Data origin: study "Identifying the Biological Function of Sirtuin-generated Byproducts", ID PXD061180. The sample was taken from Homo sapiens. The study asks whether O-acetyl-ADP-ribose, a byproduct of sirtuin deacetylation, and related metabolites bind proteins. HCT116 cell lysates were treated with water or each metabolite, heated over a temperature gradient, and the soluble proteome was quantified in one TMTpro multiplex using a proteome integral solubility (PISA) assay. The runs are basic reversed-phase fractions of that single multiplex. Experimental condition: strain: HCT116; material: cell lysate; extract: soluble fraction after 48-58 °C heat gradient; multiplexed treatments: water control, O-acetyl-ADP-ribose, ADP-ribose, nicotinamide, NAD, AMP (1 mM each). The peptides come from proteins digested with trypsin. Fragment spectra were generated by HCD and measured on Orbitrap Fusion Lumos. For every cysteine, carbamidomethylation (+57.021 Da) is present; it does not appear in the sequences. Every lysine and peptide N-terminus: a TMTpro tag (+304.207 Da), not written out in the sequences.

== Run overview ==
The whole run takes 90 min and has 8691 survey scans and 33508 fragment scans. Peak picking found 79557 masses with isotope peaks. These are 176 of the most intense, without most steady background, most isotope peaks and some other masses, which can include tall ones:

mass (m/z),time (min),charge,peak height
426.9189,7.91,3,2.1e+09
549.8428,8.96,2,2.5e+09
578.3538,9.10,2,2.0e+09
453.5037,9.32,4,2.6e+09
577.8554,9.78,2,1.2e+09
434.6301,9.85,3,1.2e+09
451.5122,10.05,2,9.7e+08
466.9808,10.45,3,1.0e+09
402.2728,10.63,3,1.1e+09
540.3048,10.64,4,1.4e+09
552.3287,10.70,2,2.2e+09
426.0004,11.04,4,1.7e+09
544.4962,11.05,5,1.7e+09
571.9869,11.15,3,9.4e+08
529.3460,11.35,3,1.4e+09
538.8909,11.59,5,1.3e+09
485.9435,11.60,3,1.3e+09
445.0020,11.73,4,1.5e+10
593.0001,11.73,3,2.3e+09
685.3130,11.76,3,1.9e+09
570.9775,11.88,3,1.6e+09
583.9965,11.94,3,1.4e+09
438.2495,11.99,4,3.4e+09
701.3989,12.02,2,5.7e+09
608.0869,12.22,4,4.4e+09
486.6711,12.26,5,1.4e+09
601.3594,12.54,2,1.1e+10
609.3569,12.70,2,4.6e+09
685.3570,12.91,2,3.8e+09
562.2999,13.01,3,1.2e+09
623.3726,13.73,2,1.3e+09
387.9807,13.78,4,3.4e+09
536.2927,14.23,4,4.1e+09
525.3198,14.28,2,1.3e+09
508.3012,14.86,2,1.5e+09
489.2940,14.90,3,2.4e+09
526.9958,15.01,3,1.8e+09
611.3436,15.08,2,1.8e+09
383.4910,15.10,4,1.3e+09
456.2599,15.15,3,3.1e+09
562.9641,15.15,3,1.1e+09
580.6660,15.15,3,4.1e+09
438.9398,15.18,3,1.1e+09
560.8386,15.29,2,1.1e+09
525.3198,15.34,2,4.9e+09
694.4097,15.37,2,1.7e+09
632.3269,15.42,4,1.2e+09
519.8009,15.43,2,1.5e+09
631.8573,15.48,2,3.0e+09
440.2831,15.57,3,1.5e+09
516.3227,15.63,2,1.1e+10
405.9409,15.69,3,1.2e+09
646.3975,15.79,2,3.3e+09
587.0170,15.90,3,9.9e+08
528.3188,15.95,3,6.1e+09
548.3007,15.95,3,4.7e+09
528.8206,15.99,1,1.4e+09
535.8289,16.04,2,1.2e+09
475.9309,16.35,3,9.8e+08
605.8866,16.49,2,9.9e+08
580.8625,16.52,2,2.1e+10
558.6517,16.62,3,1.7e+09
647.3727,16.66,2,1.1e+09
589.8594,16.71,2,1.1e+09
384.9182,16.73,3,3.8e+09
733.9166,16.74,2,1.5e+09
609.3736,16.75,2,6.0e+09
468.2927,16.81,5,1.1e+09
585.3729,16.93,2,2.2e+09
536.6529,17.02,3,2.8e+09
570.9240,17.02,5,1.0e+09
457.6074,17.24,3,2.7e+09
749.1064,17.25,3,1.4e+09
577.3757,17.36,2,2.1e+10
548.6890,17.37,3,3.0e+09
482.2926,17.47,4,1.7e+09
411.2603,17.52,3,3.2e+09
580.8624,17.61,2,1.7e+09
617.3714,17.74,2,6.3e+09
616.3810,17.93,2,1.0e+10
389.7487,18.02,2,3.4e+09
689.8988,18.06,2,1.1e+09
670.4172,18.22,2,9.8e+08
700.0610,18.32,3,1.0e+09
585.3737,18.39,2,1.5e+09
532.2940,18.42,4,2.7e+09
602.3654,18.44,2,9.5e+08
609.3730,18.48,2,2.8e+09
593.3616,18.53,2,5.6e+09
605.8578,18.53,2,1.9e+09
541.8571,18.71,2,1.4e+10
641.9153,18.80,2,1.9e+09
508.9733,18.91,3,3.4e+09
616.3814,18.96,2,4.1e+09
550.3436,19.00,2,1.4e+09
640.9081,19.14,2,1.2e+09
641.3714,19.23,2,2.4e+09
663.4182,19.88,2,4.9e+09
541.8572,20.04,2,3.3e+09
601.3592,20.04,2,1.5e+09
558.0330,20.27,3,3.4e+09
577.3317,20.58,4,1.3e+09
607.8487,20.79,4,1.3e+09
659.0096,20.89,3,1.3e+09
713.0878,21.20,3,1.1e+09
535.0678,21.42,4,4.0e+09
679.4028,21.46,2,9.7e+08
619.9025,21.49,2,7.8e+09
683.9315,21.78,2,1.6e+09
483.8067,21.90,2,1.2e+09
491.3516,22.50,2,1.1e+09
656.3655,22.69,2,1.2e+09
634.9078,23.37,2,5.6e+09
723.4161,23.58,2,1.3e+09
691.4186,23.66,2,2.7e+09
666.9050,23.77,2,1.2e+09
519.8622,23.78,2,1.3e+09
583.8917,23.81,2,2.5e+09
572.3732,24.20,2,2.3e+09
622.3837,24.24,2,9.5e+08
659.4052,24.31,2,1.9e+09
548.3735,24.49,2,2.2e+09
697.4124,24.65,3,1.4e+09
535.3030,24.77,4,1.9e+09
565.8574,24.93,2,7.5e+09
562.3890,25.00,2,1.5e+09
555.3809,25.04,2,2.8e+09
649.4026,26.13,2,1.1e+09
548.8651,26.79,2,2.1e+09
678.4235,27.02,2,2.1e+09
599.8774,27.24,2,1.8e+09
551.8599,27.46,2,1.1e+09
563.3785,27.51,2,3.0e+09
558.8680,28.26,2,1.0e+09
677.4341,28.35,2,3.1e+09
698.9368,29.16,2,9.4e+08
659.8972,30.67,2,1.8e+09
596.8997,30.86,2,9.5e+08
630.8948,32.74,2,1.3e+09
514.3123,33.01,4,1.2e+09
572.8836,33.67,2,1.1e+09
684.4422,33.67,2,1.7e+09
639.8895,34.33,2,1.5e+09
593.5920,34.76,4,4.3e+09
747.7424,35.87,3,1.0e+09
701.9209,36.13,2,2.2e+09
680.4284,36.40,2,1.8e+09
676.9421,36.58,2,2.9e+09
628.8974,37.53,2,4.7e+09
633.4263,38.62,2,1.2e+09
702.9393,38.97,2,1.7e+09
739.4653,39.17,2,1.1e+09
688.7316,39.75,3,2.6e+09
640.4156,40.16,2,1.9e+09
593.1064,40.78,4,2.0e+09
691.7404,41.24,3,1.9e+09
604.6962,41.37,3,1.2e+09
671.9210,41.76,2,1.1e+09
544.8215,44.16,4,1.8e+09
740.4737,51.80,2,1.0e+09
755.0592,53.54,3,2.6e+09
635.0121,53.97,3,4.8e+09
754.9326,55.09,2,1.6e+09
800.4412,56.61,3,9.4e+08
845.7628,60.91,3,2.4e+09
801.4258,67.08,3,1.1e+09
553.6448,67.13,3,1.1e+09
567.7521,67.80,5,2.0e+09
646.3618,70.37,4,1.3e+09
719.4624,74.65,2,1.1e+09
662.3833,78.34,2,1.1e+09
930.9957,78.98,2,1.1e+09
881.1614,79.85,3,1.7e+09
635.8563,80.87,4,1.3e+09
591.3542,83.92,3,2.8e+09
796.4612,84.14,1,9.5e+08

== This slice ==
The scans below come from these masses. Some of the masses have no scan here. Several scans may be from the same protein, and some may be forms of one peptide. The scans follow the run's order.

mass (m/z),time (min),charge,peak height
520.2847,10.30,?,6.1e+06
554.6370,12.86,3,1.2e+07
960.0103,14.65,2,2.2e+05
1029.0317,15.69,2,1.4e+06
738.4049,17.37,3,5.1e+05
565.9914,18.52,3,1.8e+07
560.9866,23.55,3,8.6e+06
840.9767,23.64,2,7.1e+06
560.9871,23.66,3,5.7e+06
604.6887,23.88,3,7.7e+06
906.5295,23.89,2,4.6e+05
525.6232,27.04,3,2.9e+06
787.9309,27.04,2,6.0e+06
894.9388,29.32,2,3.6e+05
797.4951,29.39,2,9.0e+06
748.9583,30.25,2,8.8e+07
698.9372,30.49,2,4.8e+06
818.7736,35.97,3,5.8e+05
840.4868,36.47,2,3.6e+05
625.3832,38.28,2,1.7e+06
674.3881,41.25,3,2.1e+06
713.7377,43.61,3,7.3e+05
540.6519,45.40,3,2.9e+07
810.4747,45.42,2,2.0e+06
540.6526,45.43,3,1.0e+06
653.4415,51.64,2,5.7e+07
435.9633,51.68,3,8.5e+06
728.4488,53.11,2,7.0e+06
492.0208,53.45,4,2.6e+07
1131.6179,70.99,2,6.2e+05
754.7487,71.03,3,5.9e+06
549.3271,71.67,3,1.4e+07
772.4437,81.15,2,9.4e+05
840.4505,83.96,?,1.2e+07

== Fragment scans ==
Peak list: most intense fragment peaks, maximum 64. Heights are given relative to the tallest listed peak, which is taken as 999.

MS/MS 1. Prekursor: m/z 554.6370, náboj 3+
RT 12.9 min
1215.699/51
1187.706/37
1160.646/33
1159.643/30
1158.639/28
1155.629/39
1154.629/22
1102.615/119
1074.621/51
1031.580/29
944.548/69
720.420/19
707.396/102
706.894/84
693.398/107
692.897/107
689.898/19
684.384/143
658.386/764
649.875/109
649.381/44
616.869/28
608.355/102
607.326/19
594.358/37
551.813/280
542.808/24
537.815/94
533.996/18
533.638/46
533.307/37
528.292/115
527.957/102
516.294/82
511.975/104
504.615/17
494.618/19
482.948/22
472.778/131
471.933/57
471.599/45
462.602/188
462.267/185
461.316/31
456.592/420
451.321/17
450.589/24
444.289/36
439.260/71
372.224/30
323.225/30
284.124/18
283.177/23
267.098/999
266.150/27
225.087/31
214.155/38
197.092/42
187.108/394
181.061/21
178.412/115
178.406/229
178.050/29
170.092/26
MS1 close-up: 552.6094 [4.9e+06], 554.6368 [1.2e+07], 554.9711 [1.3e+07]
Putative peptide: unidentified

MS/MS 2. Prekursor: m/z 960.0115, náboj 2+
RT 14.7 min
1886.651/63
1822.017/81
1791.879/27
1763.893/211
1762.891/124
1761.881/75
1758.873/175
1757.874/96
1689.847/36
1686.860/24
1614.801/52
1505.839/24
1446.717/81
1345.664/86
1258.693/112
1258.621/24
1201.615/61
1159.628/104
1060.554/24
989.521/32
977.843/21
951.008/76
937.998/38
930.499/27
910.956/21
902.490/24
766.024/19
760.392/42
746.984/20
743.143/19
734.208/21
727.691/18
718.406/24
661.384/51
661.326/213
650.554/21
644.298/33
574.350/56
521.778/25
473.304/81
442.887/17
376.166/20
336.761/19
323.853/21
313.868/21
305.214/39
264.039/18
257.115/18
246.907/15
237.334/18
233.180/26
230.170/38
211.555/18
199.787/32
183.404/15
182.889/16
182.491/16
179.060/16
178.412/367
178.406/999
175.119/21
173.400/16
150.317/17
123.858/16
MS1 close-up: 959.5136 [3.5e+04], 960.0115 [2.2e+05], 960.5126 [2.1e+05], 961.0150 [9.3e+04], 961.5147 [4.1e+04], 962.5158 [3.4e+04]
Putative peptide: PATSGPSSAVVPNTSSR, 0.99
Source protein: Inositol hexakisphosphate and diphosphoinositol-pentakisphosphate kinase 2 (PPIP5K2, O43314)
Matched peaks:
175.119 → y1
305.214 → cleaved tag
473.304 → b2
574.350 → b3
644.298 → y6-NH3
661.326 → y6
661.384 → b4
718.406 → b5
760.392 → y7
902.490 → b7
930.499 → y9
951.008 → precursor-H2O++
989.521 → b8
1060.554 → b9
1159.628 → b10
1201.615 → y12
1258.693 → b11
1345.664 → y14
1446.717 → y15

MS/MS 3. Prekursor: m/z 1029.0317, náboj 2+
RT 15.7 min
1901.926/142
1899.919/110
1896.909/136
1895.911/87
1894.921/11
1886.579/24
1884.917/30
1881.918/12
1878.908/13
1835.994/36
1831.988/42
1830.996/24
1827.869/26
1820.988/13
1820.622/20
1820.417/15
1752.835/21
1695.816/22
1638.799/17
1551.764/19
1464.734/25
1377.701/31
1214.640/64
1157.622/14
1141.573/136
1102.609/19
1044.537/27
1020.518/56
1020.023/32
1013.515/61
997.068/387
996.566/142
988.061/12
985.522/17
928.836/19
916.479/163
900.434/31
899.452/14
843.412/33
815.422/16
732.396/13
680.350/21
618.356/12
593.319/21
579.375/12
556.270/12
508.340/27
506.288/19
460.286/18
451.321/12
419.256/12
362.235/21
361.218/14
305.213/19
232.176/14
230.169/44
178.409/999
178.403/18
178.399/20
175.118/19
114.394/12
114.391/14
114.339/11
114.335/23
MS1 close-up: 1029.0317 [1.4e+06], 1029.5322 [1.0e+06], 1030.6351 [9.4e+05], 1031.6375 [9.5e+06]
Putative peptide: GGSSSYGLQPSNSAVVSR, 0.99
Source protein: Serine/threonine-protein kinase SMG1 (SMG1, Q96Q15) (or a close relative)
Matched peaks:
175.118 → y1
305.213 → cleaved tag
361.218 → y3
362.235 → b1
419.256 → b2
460.286 → y4
506.288 → b3
556.270 → int(PSNSAV)
593.319 → b4
618.356 → y6
680.350 → b5
732.396 → y7
815.422 → a6
843.412 → b6
899.452 → y9-NH3
900.434 → b7
916.479 → y9
985.522 → a8
1013.515 → b8
1020.023 → precursor-H2O++
1020.518 → precursor-NH3++
1044.537 → y10
1141.573 → b9
1157.622 → y11
1214.640 → y12
1377.701 → y13
1464.734 → y14
1551.764 → y15
1638.799 → y16
1695.816 → y17

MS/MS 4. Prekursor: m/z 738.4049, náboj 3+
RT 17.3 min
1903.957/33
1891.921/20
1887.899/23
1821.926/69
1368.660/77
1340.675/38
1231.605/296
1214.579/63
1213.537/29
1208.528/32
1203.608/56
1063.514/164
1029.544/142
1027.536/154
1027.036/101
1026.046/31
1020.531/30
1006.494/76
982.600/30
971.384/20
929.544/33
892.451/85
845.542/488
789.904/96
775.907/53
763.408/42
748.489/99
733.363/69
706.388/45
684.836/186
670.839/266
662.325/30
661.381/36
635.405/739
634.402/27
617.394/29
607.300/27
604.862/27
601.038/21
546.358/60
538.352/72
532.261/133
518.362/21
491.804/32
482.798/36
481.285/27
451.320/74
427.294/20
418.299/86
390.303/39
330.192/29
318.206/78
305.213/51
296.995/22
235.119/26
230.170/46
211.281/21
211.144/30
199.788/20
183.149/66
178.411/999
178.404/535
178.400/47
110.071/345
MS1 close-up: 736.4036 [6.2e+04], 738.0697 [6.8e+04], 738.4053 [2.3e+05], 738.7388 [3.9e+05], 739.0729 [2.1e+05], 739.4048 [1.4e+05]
Putative peptide: LQCGENGPAHPLPSK, 0.99
Source protein: Protein TANC1 (TANC1, Q9C0D5)
Matched peaks:
110.071 → imm H
183.149 → int(PL-CO)
211.144 → int(PL)
235.119 → int(HP)
305.213 → cleaved tag
318.206 → y3++
390.303 → a1
418.299 → b1
451.320 → y1
482.798 → y6-H2O++
491.804 → y6++
518.362 → a2
538.352 → y2
546.358 → b2
617.394 → y3-H2O
635.405 → y3
661.381 → y10++
684.836 → b10++
706.388 → b3
733.363 → b11++
748.489 → y4
763.408 → b4
789.904 → b12++
845.542 → y5
892.451 → b5
982.600 → y6
1006.494 → b6
1063.514 → b7
1203.608 → a9
1214.579 → b9-NH3
1231.605 → b9
1340.675 → a10
1368.660 → b10

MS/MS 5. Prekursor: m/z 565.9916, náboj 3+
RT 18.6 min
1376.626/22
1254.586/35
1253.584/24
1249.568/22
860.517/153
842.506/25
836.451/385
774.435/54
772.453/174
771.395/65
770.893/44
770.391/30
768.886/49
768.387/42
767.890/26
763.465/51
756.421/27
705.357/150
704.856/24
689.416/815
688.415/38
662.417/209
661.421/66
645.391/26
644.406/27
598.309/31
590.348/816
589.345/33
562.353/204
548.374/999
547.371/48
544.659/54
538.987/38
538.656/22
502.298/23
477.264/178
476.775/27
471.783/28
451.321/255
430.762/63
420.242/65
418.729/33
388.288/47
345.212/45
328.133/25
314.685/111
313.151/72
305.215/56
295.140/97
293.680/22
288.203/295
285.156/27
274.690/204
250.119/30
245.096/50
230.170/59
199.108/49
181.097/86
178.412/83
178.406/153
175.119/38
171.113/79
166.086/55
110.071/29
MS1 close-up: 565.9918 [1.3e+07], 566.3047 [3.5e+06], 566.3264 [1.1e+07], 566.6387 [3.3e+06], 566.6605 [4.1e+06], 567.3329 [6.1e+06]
Putative peptide: DGIVM(+15.99)PTNPK, 0.99
Source protein: Junctional adhesion molecule A (F11R, Q9Y624)
Matched peaks:
171.113 → int(GI)
181.097 → int(PT-H2O)
199.108 → int(PT)
245.096 → int(M(+15.99)P)
274.690 → y2++
295.140 → int(PTN-H2O)
305.215 → cleaved tag
313.151 → int(PTN)
420.242 → b1
430.762 → y5++
451.321 → y1
477.264 → b2
544.659 → precursor-CH4SO+++
548.374 → y2
562.353 → a3
590.348 → b3
644.406 → y3-H2O
645.391 → y3-NH3
661.421 → a4
662.417 → y3
689.416 → b4
763.465 → y4
772.453 → b5-CH4SO
836.451 → b5
842.506 → y5-H2O
860.517 → y5

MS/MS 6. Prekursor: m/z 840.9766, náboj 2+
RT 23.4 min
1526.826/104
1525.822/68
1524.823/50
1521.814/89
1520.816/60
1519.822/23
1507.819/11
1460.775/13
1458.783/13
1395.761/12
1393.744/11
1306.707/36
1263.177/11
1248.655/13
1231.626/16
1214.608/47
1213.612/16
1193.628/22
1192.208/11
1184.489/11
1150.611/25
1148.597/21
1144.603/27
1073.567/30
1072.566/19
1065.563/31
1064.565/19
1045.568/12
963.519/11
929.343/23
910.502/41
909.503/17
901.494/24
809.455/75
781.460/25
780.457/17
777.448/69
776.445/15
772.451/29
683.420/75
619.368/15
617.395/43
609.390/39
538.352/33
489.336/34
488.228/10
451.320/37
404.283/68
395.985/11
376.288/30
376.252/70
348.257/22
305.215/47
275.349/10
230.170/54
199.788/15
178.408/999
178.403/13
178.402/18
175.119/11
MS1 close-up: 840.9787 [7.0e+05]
Putative peptide: ALQYEYASK, 0.90
Source protein: Inactive hydroxysteroid dehydrogenase-like protein 1 (HSDL1, Q3SXM5)
Matched peaks:
305.215 → cleaved tag
348.257 → a1
376.252 → b1
451.320 → y1
489.336 → b2
538.352 → y2
609.390 → y3
617.395 → b3
772.451 → y4
780.457 → b4
901.494 → y5
909.503 → b5
1064.565 → y6
1072.566 → b6
1213.612 → b8-NH3

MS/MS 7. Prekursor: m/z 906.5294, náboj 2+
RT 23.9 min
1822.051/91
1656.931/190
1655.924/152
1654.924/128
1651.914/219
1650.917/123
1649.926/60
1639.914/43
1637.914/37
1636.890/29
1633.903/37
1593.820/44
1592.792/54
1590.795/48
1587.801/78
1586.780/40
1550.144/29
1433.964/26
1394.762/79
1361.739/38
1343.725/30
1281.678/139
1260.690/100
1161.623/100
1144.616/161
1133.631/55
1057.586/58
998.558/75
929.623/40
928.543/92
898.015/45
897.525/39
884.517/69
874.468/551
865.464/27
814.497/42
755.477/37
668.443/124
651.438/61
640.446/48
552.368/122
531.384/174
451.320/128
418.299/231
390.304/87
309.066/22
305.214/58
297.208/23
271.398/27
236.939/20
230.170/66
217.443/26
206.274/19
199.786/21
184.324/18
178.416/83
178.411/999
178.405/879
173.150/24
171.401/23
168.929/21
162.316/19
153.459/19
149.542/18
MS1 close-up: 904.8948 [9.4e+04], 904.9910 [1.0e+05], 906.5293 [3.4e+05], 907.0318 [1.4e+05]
Putative peptide: LLHSENYVTK, 0.99
Source protein: Calcium-binding protein 39 (CAB39, Q9Y376)
Matched peaks:
305.214 → cleaved tag
390.304 → a1
418.299 → b1
451.320 → y1
531.384 → b2
552.368 → y2
640.446 → a3
651.438 → y3
668.443 → b3
755.477 → b4
814.497 → y4
884.517 → b5
897.525 → precursor-H2O++
898.015 → precursor-NH3++
928.543 → y5
998.558 → b6
1057.586 → y6
1133.631 → a7
1144.616 → y7
1161.623 → b7
1260.690 → b8
1281.678 → y8
1343.725 → b9-H2O
1361.739 → b9
1394.762 → y9

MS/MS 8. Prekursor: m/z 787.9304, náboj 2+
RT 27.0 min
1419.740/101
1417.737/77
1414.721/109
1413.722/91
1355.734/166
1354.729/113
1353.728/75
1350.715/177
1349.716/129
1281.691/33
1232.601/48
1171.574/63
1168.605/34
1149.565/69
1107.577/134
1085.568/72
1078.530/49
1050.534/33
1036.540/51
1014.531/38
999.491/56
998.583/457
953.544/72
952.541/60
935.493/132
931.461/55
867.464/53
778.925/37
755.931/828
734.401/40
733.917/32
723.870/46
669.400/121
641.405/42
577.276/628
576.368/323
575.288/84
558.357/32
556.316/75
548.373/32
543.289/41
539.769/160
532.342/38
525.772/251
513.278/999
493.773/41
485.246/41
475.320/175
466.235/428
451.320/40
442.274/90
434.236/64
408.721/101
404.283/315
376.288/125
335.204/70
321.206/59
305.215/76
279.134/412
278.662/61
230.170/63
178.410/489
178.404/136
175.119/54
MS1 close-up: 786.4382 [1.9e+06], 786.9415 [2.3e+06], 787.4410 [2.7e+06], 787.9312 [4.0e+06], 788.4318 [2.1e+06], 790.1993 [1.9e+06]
Putative peptide: VATPLPDPM(+15.99)ASR, 0.90
Source protein: Desmoglein-2 (DSG2, Q14126)
Matched peaks:
175.119 → y1
305.215 → cleaved tag
376.288 → a1
404.283 → b1
475.320 → b2
513.278 → y5-CH4SO
548.373 → a3
558.357 → b3-H2O
576.368 → b3
577.276 → y5
755.931 → precursor-CH4SO++
778.925 → precursor-H2O++
935.493 → y9-CH4SO
998.583 → b7
999.491 → y9
1036.540 → y10-CH4SO
1107.577 → y11-CH4SO
1171.574 → y11

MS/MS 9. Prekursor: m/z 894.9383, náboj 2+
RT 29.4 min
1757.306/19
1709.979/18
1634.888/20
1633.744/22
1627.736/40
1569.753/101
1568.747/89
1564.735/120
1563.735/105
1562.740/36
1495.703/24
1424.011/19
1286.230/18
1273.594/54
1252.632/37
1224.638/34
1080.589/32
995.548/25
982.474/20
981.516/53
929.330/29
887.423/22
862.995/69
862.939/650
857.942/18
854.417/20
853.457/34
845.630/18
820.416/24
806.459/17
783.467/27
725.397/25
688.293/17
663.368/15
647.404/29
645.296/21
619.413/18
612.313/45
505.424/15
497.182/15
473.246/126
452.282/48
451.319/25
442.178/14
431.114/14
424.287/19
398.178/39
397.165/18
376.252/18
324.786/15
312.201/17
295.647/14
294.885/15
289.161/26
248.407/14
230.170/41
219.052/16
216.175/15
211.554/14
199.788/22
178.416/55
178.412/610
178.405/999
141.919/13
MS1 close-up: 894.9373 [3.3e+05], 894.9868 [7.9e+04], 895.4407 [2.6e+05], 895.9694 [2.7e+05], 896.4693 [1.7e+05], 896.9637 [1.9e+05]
Putative peptide: FCIQQVGDM(+15.99)TNR, 0.90
Source protein: Receptor-type tyrosine-protein phosphatase alpha (PTPRA, P18433)
Matched peaks:
289.161 → y2
424.287 → a1
452.282 → b1
473.246 → y4-CH4SO
612.313 → b2
645.296 → y6-CH4SO
725.397 → b3
853.457 → b4
862.939 → precursor-CH4SO++
981.516 → b5
1080.589 → b6
1224.638 → a8
1252.632 → b8
1273.594 → y11-CH4SO

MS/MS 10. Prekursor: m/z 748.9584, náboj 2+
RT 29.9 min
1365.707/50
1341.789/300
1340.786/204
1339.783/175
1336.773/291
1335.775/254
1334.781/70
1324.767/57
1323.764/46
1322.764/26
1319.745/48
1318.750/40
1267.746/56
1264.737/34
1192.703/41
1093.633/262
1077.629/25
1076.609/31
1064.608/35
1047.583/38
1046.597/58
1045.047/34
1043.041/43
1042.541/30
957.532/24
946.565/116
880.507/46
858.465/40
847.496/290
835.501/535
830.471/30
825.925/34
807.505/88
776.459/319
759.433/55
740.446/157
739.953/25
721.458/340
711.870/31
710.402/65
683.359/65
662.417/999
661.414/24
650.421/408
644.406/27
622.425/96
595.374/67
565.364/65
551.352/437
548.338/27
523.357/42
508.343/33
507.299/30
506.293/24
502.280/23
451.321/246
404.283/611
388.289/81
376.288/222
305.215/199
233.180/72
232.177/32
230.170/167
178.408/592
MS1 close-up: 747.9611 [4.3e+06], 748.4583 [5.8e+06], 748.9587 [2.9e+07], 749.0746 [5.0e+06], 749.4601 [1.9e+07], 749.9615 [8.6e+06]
Putative peptide: VFVANPNK, 0.99
Source protein: Calcium-binding protein 39 (CAB39, Q9Y376)
Matched peaks:
305.215 → cleaved tag
376.288 → a1
404.283 → b1
451.321 → y1
523.357 → a2
548.338 → y2-NH3
551.352 → b2
565.364 → y2
622.425 → a3
644.406 → y3-H2O
650.421 → b3
662.417 → y3
721.458 → b4
739.953 → precursor-H2O++
740.446 → precursor-NH3++
759.433 → y4-NH3
776.459 → y4
807.505 → a5
830.471 → y5-NH3
835.501 → b5
847.496 → y5
946.565 → y6
1046.597 → b7
1076.609 → y7-NH3
1093.633 → y7

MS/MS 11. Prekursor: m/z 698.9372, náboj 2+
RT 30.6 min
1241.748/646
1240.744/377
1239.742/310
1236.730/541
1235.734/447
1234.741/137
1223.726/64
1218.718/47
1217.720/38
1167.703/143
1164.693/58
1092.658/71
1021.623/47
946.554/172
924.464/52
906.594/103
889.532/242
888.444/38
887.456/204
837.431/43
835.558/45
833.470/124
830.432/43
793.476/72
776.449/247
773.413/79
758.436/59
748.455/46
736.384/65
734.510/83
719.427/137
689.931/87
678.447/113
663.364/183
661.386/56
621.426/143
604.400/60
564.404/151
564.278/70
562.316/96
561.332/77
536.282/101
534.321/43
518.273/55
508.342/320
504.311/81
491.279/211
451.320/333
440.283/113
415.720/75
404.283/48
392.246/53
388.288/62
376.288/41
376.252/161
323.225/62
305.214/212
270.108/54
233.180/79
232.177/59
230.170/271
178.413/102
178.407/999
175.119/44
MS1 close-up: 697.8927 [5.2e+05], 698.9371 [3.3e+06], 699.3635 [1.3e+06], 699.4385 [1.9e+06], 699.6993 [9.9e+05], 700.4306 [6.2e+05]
Putative peptide: ADATLIGK, 0.99
Source protein: Protein TANC1 (TANC1, Q9C0D5)
Matched peaks:
305.214 → cleaved tag
376.252 → b1
451.320 → y1
491.279 → b2
508.342 → y2
534.321 → a3
562.316 → b3
604.400 → y3-NH3
621.426 → y3
663.364 → b4
689.931 → precursor-H2O++
734.510 → y4
748.455 → a5
758.436 → b5-H2O
776.449 → b5
835.558 → y5
889.532 → b6
906.594 → y6
946.554 → b7
1021.623 → y7

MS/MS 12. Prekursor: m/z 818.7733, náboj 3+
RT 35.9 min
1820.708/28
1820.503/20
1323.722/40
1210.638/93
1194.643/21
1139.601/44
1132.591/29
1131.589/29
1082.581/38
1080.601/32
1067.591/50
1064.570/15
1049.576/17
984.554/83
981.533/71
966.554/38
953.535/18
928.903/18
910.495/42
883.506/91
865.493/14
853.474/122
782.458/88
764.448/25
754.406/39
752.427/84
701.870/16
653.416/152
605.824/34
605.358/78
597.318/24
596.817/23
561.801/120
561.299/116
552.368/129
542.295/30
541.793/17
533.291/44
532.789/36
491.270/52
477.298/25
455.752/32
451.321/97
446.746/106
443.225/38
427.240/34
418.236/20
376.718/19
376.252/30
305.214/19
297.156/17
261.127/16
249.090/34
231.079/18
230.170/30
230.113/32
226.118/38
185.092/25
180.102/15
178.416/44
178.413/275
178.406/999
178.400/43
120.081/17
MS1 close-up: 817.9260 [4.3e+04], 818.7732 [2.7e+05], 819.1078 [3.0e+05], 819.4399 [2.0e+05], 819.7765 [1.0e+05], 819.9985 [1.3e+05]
Putative peptide: ATQFTGATGAIM(+15.99)TTETTK, 0.99
Source protein: Desmoglein-2 (DSG2, Q14126)
Matched peaks:
120.081 → imm F
230.113 → int(TGA)
305.214 → cleaved tag
376.252 → b1
451.321 → y1
477.298 → b2
552.368 → y2
605.358 → b3
653.416 → y3
752.427 → b4
764.448 → y4-H2O
782.458 → y4
853.474 → b5
865.493 → y5-H2O
883.506 → y5
910.495 → b6
953.535 → a7
981.533 → b7
984.554 → y6
1064.570 → b8-H2O
1067.591 → y7-CH4SO
1082.581 → b8
1131.589 → y7
1132.591 → y7 isotope
1139.601 → b9
1210.638 → b10
1323.722 → b11

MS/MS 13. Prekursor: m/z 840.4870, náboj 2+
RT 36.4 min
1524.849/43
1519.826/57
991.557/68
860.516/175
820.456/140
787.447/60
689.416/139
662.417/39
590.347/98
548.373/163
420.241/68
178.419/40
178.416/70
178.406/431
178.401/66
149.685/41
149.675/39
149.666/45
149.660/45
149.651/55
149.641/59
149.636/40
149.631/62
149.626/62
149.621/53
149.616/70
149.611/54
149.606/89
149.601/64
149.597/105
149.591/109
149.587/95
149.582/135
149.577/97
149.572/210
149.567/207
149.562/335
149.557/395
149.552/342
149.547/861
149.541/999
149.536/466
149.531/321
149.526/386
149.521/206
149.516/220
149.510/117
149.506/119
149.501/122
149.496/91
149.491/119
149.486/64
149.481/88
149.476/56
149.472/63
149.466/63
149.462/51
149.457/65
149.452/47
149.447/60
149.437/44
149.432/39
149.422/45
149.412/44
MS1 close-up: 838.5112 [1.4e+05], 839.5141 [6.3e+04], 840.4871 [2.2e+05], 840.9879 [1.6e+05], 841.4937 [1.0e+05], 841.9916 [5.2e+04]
Against scan 5, the neutral mass is about 15.99 Da lighter. Recurring here: that scan's b1, b3, b4, y2, y3 and y5. Shifted by that mass: that scan's b5 to 820.456.
Putative peptide: DGIVMPTNPK, 0.90
Source protein: Junctional adhesion molecule A (F11R, Q9Y624)
Matched peaks:
420.241 → b1
548.373 → y2
590.347 → b3
662.417 → y3
689.416 → b4
820.456 → b5
860.516 → y5
991.557 → y6

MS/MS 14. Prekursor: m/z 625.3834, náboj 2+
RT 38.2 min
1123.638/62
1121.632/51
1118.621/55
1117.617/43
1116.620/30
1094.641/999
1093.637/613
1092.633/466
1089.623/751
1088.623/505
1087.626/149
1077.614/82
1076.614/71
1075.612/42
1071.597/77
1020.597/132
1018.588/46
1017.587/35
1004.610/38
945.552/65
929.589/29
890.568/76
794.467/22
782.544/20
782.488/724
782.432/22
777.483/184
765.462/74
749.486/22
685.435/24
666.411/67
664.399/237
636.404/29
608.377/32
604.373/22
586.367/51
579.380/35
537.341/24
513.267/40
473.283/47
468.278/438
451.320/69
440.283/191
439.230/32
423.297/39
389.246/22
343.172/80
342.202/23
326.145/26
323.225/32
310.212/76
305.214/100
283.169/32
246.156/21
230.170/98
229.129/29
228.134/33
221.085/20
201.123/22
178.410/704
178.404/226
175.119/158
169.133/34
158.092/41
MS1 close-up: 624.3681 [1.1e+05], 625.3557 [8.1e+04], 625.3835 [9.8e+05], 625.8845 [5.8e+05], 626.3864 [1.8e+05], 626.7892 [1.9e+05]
Putative peptide: YPVILNAR, 0.99
Source protein: Inositol hexakisphosphate and diphosphoinositol-pentakisphosphate kinase 2 (PPIP5K2, O43314)
Matched peaks:
158.092 → y1-NH3
175.119 → y1
229.129 → y2-NH3
246.156 → y2
305.214 → cleaved tag
310.212 → int(PVI)
343.172 → y3-NH3
423.297 → int(PVIL)
440.283 → a1
468.278 → b1
473.283 → y4
537.341 → a2
586.367 → y5
608.377 → int(PVILNA)
636.404 → a3
664.399 → b3
685.435 → y6
749.486 → a4
765.462 → y7-NH3
777.483 → b4
782.488 → y7
890.568 → b5
1004.610 → b6

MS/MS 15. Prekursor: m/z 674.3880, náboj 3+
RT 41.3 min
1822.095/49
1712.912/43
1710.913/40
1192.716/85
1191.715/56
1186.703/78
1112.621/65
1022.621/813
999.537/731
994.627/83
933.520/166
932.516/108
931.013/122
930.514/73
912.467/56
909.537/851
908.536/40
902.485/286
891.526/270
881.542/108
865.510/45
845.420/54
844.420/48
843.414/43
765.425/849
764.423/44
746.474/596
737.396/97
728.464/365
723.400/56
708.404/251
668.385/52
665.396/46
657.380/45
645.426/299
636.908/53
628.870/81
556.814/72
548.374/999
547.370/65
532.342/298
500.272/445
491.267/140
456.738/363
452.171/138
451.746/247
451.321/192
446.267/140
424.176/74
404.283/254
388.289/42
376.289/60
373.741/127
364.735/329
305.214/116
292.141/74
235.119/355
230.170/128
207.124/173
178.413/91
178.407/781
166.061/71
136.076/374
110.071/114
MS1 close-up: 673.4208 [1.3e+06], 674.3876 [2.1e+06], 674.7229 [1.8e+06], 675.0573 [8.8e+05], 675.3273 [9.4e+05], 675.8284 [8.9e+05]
Putative peptide: VQLTYLPHGCPK, 0.99
Source protein: Inositol hexakisphosphate and diphosphoinositol-pentakisphosphate kinase 2 (PPIP5K2, O43314)
Matched peaks:
110.071 → imm H
136.076 → imm Y
207.124 → int(PH-CO)
235.119 → int(PH)
292.141 → int(PHG)
305.214 → cleaved tag
376.289 → a1
404.283 → b1
451.321 → y1
451.746 → y5++
452.171 → int(PHGC)
500.272 → y6++
532.342 → b2
548.374 → y2
556.814 → y7++
628.870 → b8++
645.426 → b3
657.380 → b9++
668.385 → precursor-H2O+++
708.404 → y3
728.464 → b4-H2O
737.396 → b10++
746.474 → b4
765.425 → y4
881.542 → a5
891.526 → b5-H2O
902.485 → y5
909.537 → b5
994.627 → a6
999.537 → y6
1022.621 → b6
1112.621 → y7

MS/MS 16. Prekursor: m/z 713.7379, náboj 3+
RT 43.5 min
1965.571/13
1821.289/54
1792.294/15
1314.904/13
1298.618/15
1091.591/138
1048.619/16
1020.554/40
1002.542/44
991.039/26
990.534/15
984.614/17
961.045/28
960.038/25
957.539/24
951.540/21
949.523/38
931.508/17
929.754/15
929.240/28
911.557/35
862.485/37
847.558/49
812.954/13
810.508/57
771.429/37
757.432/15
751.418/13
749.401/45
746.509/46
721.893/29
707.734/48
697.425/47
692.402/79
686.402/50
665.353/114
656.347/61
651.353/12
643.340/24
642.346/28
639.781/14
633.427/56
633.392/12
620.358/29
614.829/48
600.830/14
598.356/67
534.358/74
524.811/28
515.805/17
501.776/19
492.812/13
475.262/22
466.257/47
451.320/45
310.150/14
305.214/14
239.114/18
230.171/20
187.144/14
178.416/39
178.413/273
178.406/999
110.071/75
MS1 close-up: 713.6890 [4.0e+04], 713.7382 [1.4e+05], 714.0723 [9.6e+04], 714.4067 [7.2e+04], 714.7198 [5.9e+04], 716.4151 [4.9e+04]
Putative peptide: SVEELSAAHTLVM(+15.99)K, 0.99
Source protein: Desmoglein-2 (DSG2, Q14126)
Matched peaks:
110.071 → imm H
305.214 → cleaved tag
310.150 → int(AHT)
451.320 → y1
492.812 → y6-CH4SO++
515.805 → y6-H2O++
524.811 → y6++
534.358 → y2-CH4SO
598.356 → y2
614.829 → b9++
620.358 → b3
633.427 → y3-CH4SO
656.347 → b10-H2O++
665.353 → b10++
692.402 → precursor-CH4SO+++
697.425 → y3
707.734 → precursor-H2O+++
721.893 → b11++
746.509 → y4-CH4SO
749.401 → b4
751.418 → y11-H2O++
771.429 → b12++
810.508 → y4
847.558 → y5-CH4SO
862.485 → b5
911.557 → y5
931.508 → b6-H2O
949.523 → b6
984.614 → y6-CH4SO
1002.542 → b7-H2O
1020.554 → b7
1048.619 → y6
1091.591 → b8

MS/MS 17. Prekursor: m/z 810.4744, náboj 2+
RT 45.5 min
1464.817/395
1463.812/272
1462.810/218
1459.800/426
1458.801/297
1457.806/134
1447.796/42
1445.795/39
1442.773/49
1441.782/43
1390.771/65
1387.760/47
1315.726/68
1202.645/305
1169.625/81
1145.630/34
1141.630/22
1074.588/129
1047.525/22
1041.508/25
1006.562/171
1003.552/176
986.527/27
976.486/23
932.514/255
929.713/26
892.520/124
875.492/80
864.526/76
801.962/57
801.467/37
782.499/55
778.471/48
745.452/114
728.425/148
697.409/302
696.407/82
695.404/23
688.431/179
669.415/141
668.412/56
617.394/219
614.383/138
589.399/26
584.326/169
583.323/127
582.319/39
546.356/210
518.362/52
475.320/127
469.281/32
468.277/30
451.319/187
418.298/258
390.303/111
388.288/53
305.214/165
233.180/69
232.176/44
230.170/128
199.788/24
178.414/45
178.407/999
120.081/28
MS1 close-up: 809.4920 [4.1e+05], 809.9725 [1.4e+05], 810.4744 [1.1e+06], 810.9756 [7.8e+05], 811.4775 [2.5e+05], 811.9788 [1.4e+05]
Putative peptide: LGAAAGFNYK, 0.99
Source protein: Quinone oxidoreductase PIG3 (TP53I3, Q53FA7)
Matched peaks:
120.081 → imm F
305.214 → cleaved tag
390.303 → a1
418.298 → b1
451.319 → y1
475.320 → b2
518.362 → a3
546.356 → b3
589.399 → a4
614.383 → y2
617.394 → b4
688.431 → b5
728.425 → y3
745.452 → b6
801.467 → precursor-H2O++
801.962 → precursor-NH3++
864.526 → a7
875.492 → y4
892.520 → b7
932.514 → y5
986.527 → y6-NH3
1003.552 → y6
1006.562 → b8
1074.588 → y7
1141.630 → a9
1145.630 → y8
1169.625 → b9
1202.645 → y9

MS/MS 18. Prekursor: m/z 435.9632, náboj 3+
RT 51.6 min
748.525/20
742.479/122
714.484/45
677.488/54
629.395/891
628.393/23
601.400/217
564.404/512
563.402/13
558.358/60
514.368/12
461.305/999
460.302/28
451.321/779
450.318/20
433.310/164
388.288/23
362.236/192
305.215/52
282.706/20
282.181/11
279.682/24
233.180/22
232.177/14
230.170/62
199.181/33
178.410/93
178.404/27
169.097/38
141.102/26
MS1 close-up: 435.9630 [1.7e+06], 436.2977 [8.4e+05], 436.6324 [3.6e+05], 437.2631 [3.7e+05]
Putative peptide: GVPAILK, 0.99
Source protein: NAD(P)H dehydrogenase [quinone] 1 (NQO1, P15559)
Matched peaks:
141.102 → int(PA-CO)
169.097 → int(PA)
282.181 → int(PAI)
282.706 → y2++
305.215 → cleaved tag
362.236 → b1
433.310 → a2
451.321 → y1
461.305 → b2
558.358 → b3
564.404 → y2
601.400 → a4
629.395 → b4
677.488 → y3
714.484 → a5
742.479 → b5
748.525 → y4

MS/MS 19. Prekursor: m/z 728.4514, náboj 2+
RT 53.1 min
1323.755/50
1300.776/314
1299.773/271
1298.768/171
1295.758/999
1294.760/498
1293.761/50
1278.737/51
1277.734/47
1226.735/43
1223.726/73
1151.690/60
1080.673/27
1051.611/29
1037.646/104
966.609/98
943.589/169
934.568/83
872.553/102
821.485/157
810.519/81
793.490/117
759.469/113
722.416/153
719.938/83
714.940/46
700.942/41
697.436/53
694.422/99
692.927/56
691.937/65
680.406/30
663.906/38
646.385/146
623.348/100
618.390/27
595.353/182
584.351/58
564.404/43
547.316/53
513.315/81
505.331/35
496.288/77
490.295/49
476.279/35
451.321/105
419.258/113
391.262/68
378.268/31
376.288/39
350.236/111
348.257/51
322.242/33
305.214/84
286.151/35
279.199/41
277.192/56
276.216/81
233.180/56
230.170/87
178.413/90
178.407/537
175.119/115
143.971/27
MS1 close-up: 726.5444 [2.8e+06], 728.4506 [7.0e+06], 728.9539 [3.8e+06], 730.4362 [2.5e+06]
Putative peptide: NAGVILAPLQR, 0.99
Source protein: Nicotinamide/nicotinic acid mononucleotide adenylyltransferase 1 (NMNAT1, Q9HAN9)
Matched peaks:
175.119 → y1
286.151 → y2-NH3
305.214 → cleaved tag
391.262 → a1
419.258 → b1
490.295 → b2
496.288 → y4-NH3
513.315 → y4
547.316 → b3
584.351 → y5
618.390 → a4
646.385 → b4
680.406 → y6-NH3
697.436 → y6
719.938 → precursor-NH3++
759.469 → b5
793.490 → y7-NH3
810.519 → y7
872.553 → b6
943.589 → b7
966.609 → y9
1037.646 → y10

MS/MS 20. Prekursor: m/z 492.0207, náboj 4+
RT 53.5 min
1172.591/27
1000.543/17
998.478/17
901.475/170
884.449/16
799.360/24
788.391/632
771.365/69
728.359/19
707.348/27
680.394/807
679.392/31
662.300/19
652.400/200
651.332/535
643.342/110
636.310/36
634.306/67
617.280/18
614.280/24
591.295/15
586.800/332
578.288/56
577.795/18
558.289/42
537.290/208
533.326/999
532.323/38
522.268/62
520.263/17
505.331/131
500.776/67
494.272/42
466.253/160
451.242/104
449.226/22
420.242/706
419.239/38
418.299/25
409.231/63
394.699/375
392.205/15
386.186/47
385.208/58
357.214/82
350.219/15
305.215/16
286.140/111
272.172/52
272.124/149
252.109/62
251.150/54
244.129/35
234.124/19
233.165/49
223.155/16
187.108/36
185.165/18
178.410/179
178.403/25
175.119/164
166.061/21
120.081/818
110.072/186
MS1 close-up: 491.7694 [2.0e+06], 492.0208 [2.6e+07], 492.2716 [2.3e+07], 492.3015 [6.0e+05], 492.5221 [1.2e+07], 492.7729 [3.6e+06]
Putative peptide: DLFIGDVIHNAGPHR, 0.99
Source protein: N-acetyllactosaminide beta-1,3-N-acetylglucosaminyltransferase 2 (B3GNT2, Q9NY97)
Matched peaks:
110.072 → imm H
120.081 → imm F
175.119 → y1
223.155 → int(IH-CO)
251.150 → int(IH)
252.109 → int(HN)
272.124 → int(GDV)
286.140 → int(IGD)
305.215 → cleaved tag
350.219 → int(VIH)
385.208 → int(IGDV)
386.186 → y7-NH3++
392.205 → y3-NH3
394.699 → y7++
409.231 → y3
420.242 → b1
449.226 → y4-NH3
451.242 → y8++
466.253 → y4
500.776 → y9++
505.331 → a2
520.263 → y5-NH3
533.326 → b2
537.290 → y5
558.289 → y10++
577.795 → y11-H2O++
578.288 → y11-NH3++
586.800 → y11++
634.306 → y6-NH3
643.342 → y12++
651.332 → y6
652.400 → a3
680.394 → b3
771.365 → y7-NH3
788.391 → y7
884.449 → y8-NH3
901.475 → y8
1000.543 → y9
1172.591 → y11

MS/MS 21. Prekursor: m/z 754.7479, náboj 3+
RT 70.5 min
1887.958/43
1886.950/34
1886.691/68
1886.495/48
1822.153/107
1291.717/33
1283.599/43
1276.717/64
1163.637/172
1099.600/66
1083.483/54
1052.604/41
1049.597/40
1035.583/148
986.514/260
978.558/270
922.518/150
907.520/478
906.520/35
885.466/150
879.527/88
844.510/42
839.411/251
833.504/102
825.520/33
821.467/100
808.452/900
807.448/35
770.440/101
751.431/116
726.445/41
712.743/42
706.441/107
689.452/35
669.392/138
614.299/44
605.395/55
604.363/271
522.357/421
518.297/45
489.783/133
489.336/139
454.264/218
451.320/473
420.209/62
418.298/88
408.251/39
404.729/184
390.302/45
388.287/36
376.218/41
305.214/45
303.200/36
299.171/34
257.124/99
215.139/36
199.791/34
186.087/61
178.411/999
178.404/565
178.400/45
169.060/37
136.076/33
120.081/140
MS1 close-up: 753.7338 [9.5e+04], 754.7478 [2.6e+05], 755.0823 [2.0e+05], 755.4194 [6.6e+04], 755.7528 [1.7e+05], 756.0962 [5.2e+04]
Putative peptide: LADFGVAGQLTDTM(+15.99)AK, 0.99
Source protein: Serine/threonine-protein kinase 3 (STK3, Q13188) (or a close relative)
Matched peaks:
120.081 → imm F
186.087 → int(GQ)
215.139 → int(LT)
257.124 → int(AGQ)
299.171 → int(GQL)
305.214 → cleaved tag
390.302 → a1
418.298 → b1
451.320 → y1
489.336 → b2
522.357 → y2
604.363 → b3
605.395 → y3-CH4SO
669.392 → y3
706.441 → y4-CH4SO
751.431 → b4
770.440 → y4
808.452 → b5
821.467 → y5-CH4SO
879.527 → a6
885.466 → y5
907.520 → b6
922.518 → y6-CH4SO
978.558 → b7
986.514 → y6
1035.583 → b8
1099.600 → y7
1163.637 → b9
1276.717 → b10
1291.717 → y10-CH4SO

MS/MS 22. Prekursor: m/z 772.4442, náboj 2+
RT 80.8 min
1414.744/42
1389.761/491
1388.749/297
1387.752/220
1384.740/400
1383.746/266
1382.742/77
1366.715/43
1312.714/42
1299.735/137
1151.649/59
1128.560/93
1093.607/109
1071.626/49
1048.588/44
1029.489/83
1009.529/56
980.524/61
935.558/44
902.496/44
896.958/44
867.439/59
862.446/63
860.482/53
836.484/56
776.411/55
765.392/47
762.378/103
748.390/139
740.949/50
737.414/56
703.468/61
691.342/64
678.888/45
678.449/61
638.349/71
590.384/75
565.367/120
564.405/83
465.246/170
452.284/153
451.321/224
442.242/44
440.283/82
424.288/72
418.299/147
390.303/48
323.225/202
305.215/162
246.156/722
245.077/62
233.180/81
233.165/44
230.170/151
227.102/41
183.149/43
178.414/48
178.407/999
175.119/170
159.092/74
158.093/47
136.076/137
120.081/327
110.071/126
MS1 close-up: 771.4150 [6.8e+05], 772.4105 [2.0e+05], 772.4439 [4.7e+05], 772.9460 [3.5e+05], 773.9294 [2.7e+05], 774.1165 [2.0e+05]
Putative peptide: FLLTGYALDAR, 0.99
Source protein: Desmoglein-2 (DSG2, Q14126)
Matched peaks:
120.081 → imm F
136.076 → imm Y
158.093 → y1-NH3
175.119 → y1
246.156 → y2
305.215 → cleaved tag
424.288 → a1
452.284 → b1
565.367 → b2
678.449 → b3
691.342 → y6-NH3
765.392 → y7

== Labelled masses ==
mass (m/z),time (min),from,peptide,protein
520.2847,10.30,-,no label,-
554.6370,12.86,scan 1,no label,-
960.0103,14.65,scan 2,PATSGPSSAVVPNTSSR,PPIP5K2
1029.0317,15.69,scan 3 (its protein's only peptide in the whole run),GGSSSYGLQPSNSAVVSR,SMG1 (or a close relative) (rests on one peptide)
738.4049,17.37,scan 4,LQCGENGPAHPLPSK,TANC1
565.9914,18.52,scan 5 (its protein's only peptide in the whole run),DGIVM(+15.99)PTNPK,F11R (rests on one peptide)
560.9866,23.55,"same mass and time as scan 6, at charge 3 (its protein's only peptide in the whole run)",ALQYEYASK,HSDL1 (rests on one peptide)
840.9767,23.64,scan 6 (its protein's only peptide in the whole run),ALQYEYASK,HSDL1 (rests on one peptide)
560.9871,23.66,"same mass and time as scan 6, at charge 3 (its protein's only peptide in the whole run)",ALQYEYASK,HSDL1 (rests on one peptide)
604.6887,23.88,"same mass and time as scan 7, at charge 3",LLHSENYVTK,CAB39
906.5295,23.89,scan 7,LLHSENYVTK,CAB39
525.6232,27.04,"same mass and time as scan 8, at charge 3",VATPLPDPM(+15.99)ASR,DSG2
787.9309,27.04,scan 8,VATPLPDPM(+15.99)ASR,DSG2
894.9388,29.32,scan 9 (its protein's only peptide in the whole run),FCIQQVGDM(+15.99)TNR,PTPRA (rests on one peptide)
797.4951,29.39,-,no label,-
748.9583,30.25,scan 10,VFVANPNK,CAB39
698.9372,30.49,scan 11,ADATLIGK,TANC1
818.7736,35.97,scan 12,ATQFTGATGAIM(+15.99)TTETTK,DSG2
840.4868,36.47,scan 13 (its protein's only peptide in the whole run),DGIVMPTNPK,F11R (rests on one peptide)
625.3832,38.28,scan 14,YPVILNAR,PPIP5K2
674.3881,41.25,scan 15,VQLTYLPHGCPK,PPIP5K2
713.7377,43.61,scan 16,SVEELSAAHTLVM(+15.99)K,DSG2
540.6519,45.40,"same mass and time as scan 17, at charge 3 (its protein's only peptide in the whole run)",LGAAAGFNYK,TP53I3 (rests on one peptide)
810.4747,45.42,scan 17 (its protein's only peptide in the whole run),LGAAAGFNYK,TP53I3 (rests on one peptide)
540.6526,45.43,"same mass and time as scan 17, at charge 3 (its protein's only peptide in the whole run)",LGAAAGFNYK,TP53I3 (rests on one peptide)
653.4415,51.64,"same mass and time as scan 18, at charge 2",GVPAILK,NQO1
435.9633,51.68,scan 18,GVPAILK,NQO1
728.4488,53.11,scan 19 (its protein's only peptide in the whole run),NAGVILAPLQR,NMNAT1 (rests on one peptide)
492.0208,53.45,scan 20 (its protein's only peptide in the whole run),DLFIGDVIHNAGPHR,B3GNT2 (rests on one peptide)
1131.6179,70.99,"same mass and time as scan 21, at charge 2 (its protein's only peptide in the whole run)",LADFGVAGQLTDTM(+15.99)AK,STK3 (or a close relative) (rests on one peptide)
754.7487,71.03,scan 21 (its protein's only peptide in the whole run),LADFGVAGQLTDTM(+15.99)AK,STK3 (or a close relative) (rests on one peptide)
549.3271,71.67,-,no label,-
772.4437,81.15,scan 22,FLLTGYALDAR,DSG2
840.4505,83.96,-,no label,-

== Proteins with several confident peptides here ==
- Scans 2, 14 and 15: 3 peptides of Inositol hexakisphosphate and diphosphoinositol-pentakisphosphate kinase 2 (PPIP5K2, O43314). These scans cover residues 282-289, 479-490 and 1206-1222 of its 1243 residues.
- Scans 4 and 11: 2 peptides of Protein TANC1 (TANC1, Q9C0D5). These scans cover residues 684-691 and 1609-1623 of its 1861 residues.
- Scans 7 and 10: 2 peptides of Calcium-binding protein 39 (CAB39, Q9Y376). These scans cover residues 217-226 and 280-287 of its 341 residues.
- Scans 8, 12, 16 and 22: 4 peptides of Desmoglein-2 (DSG2, Q14126). These scans cover residues 125-135, 167-180, 729-746 and 920-931 of its 1118 residues.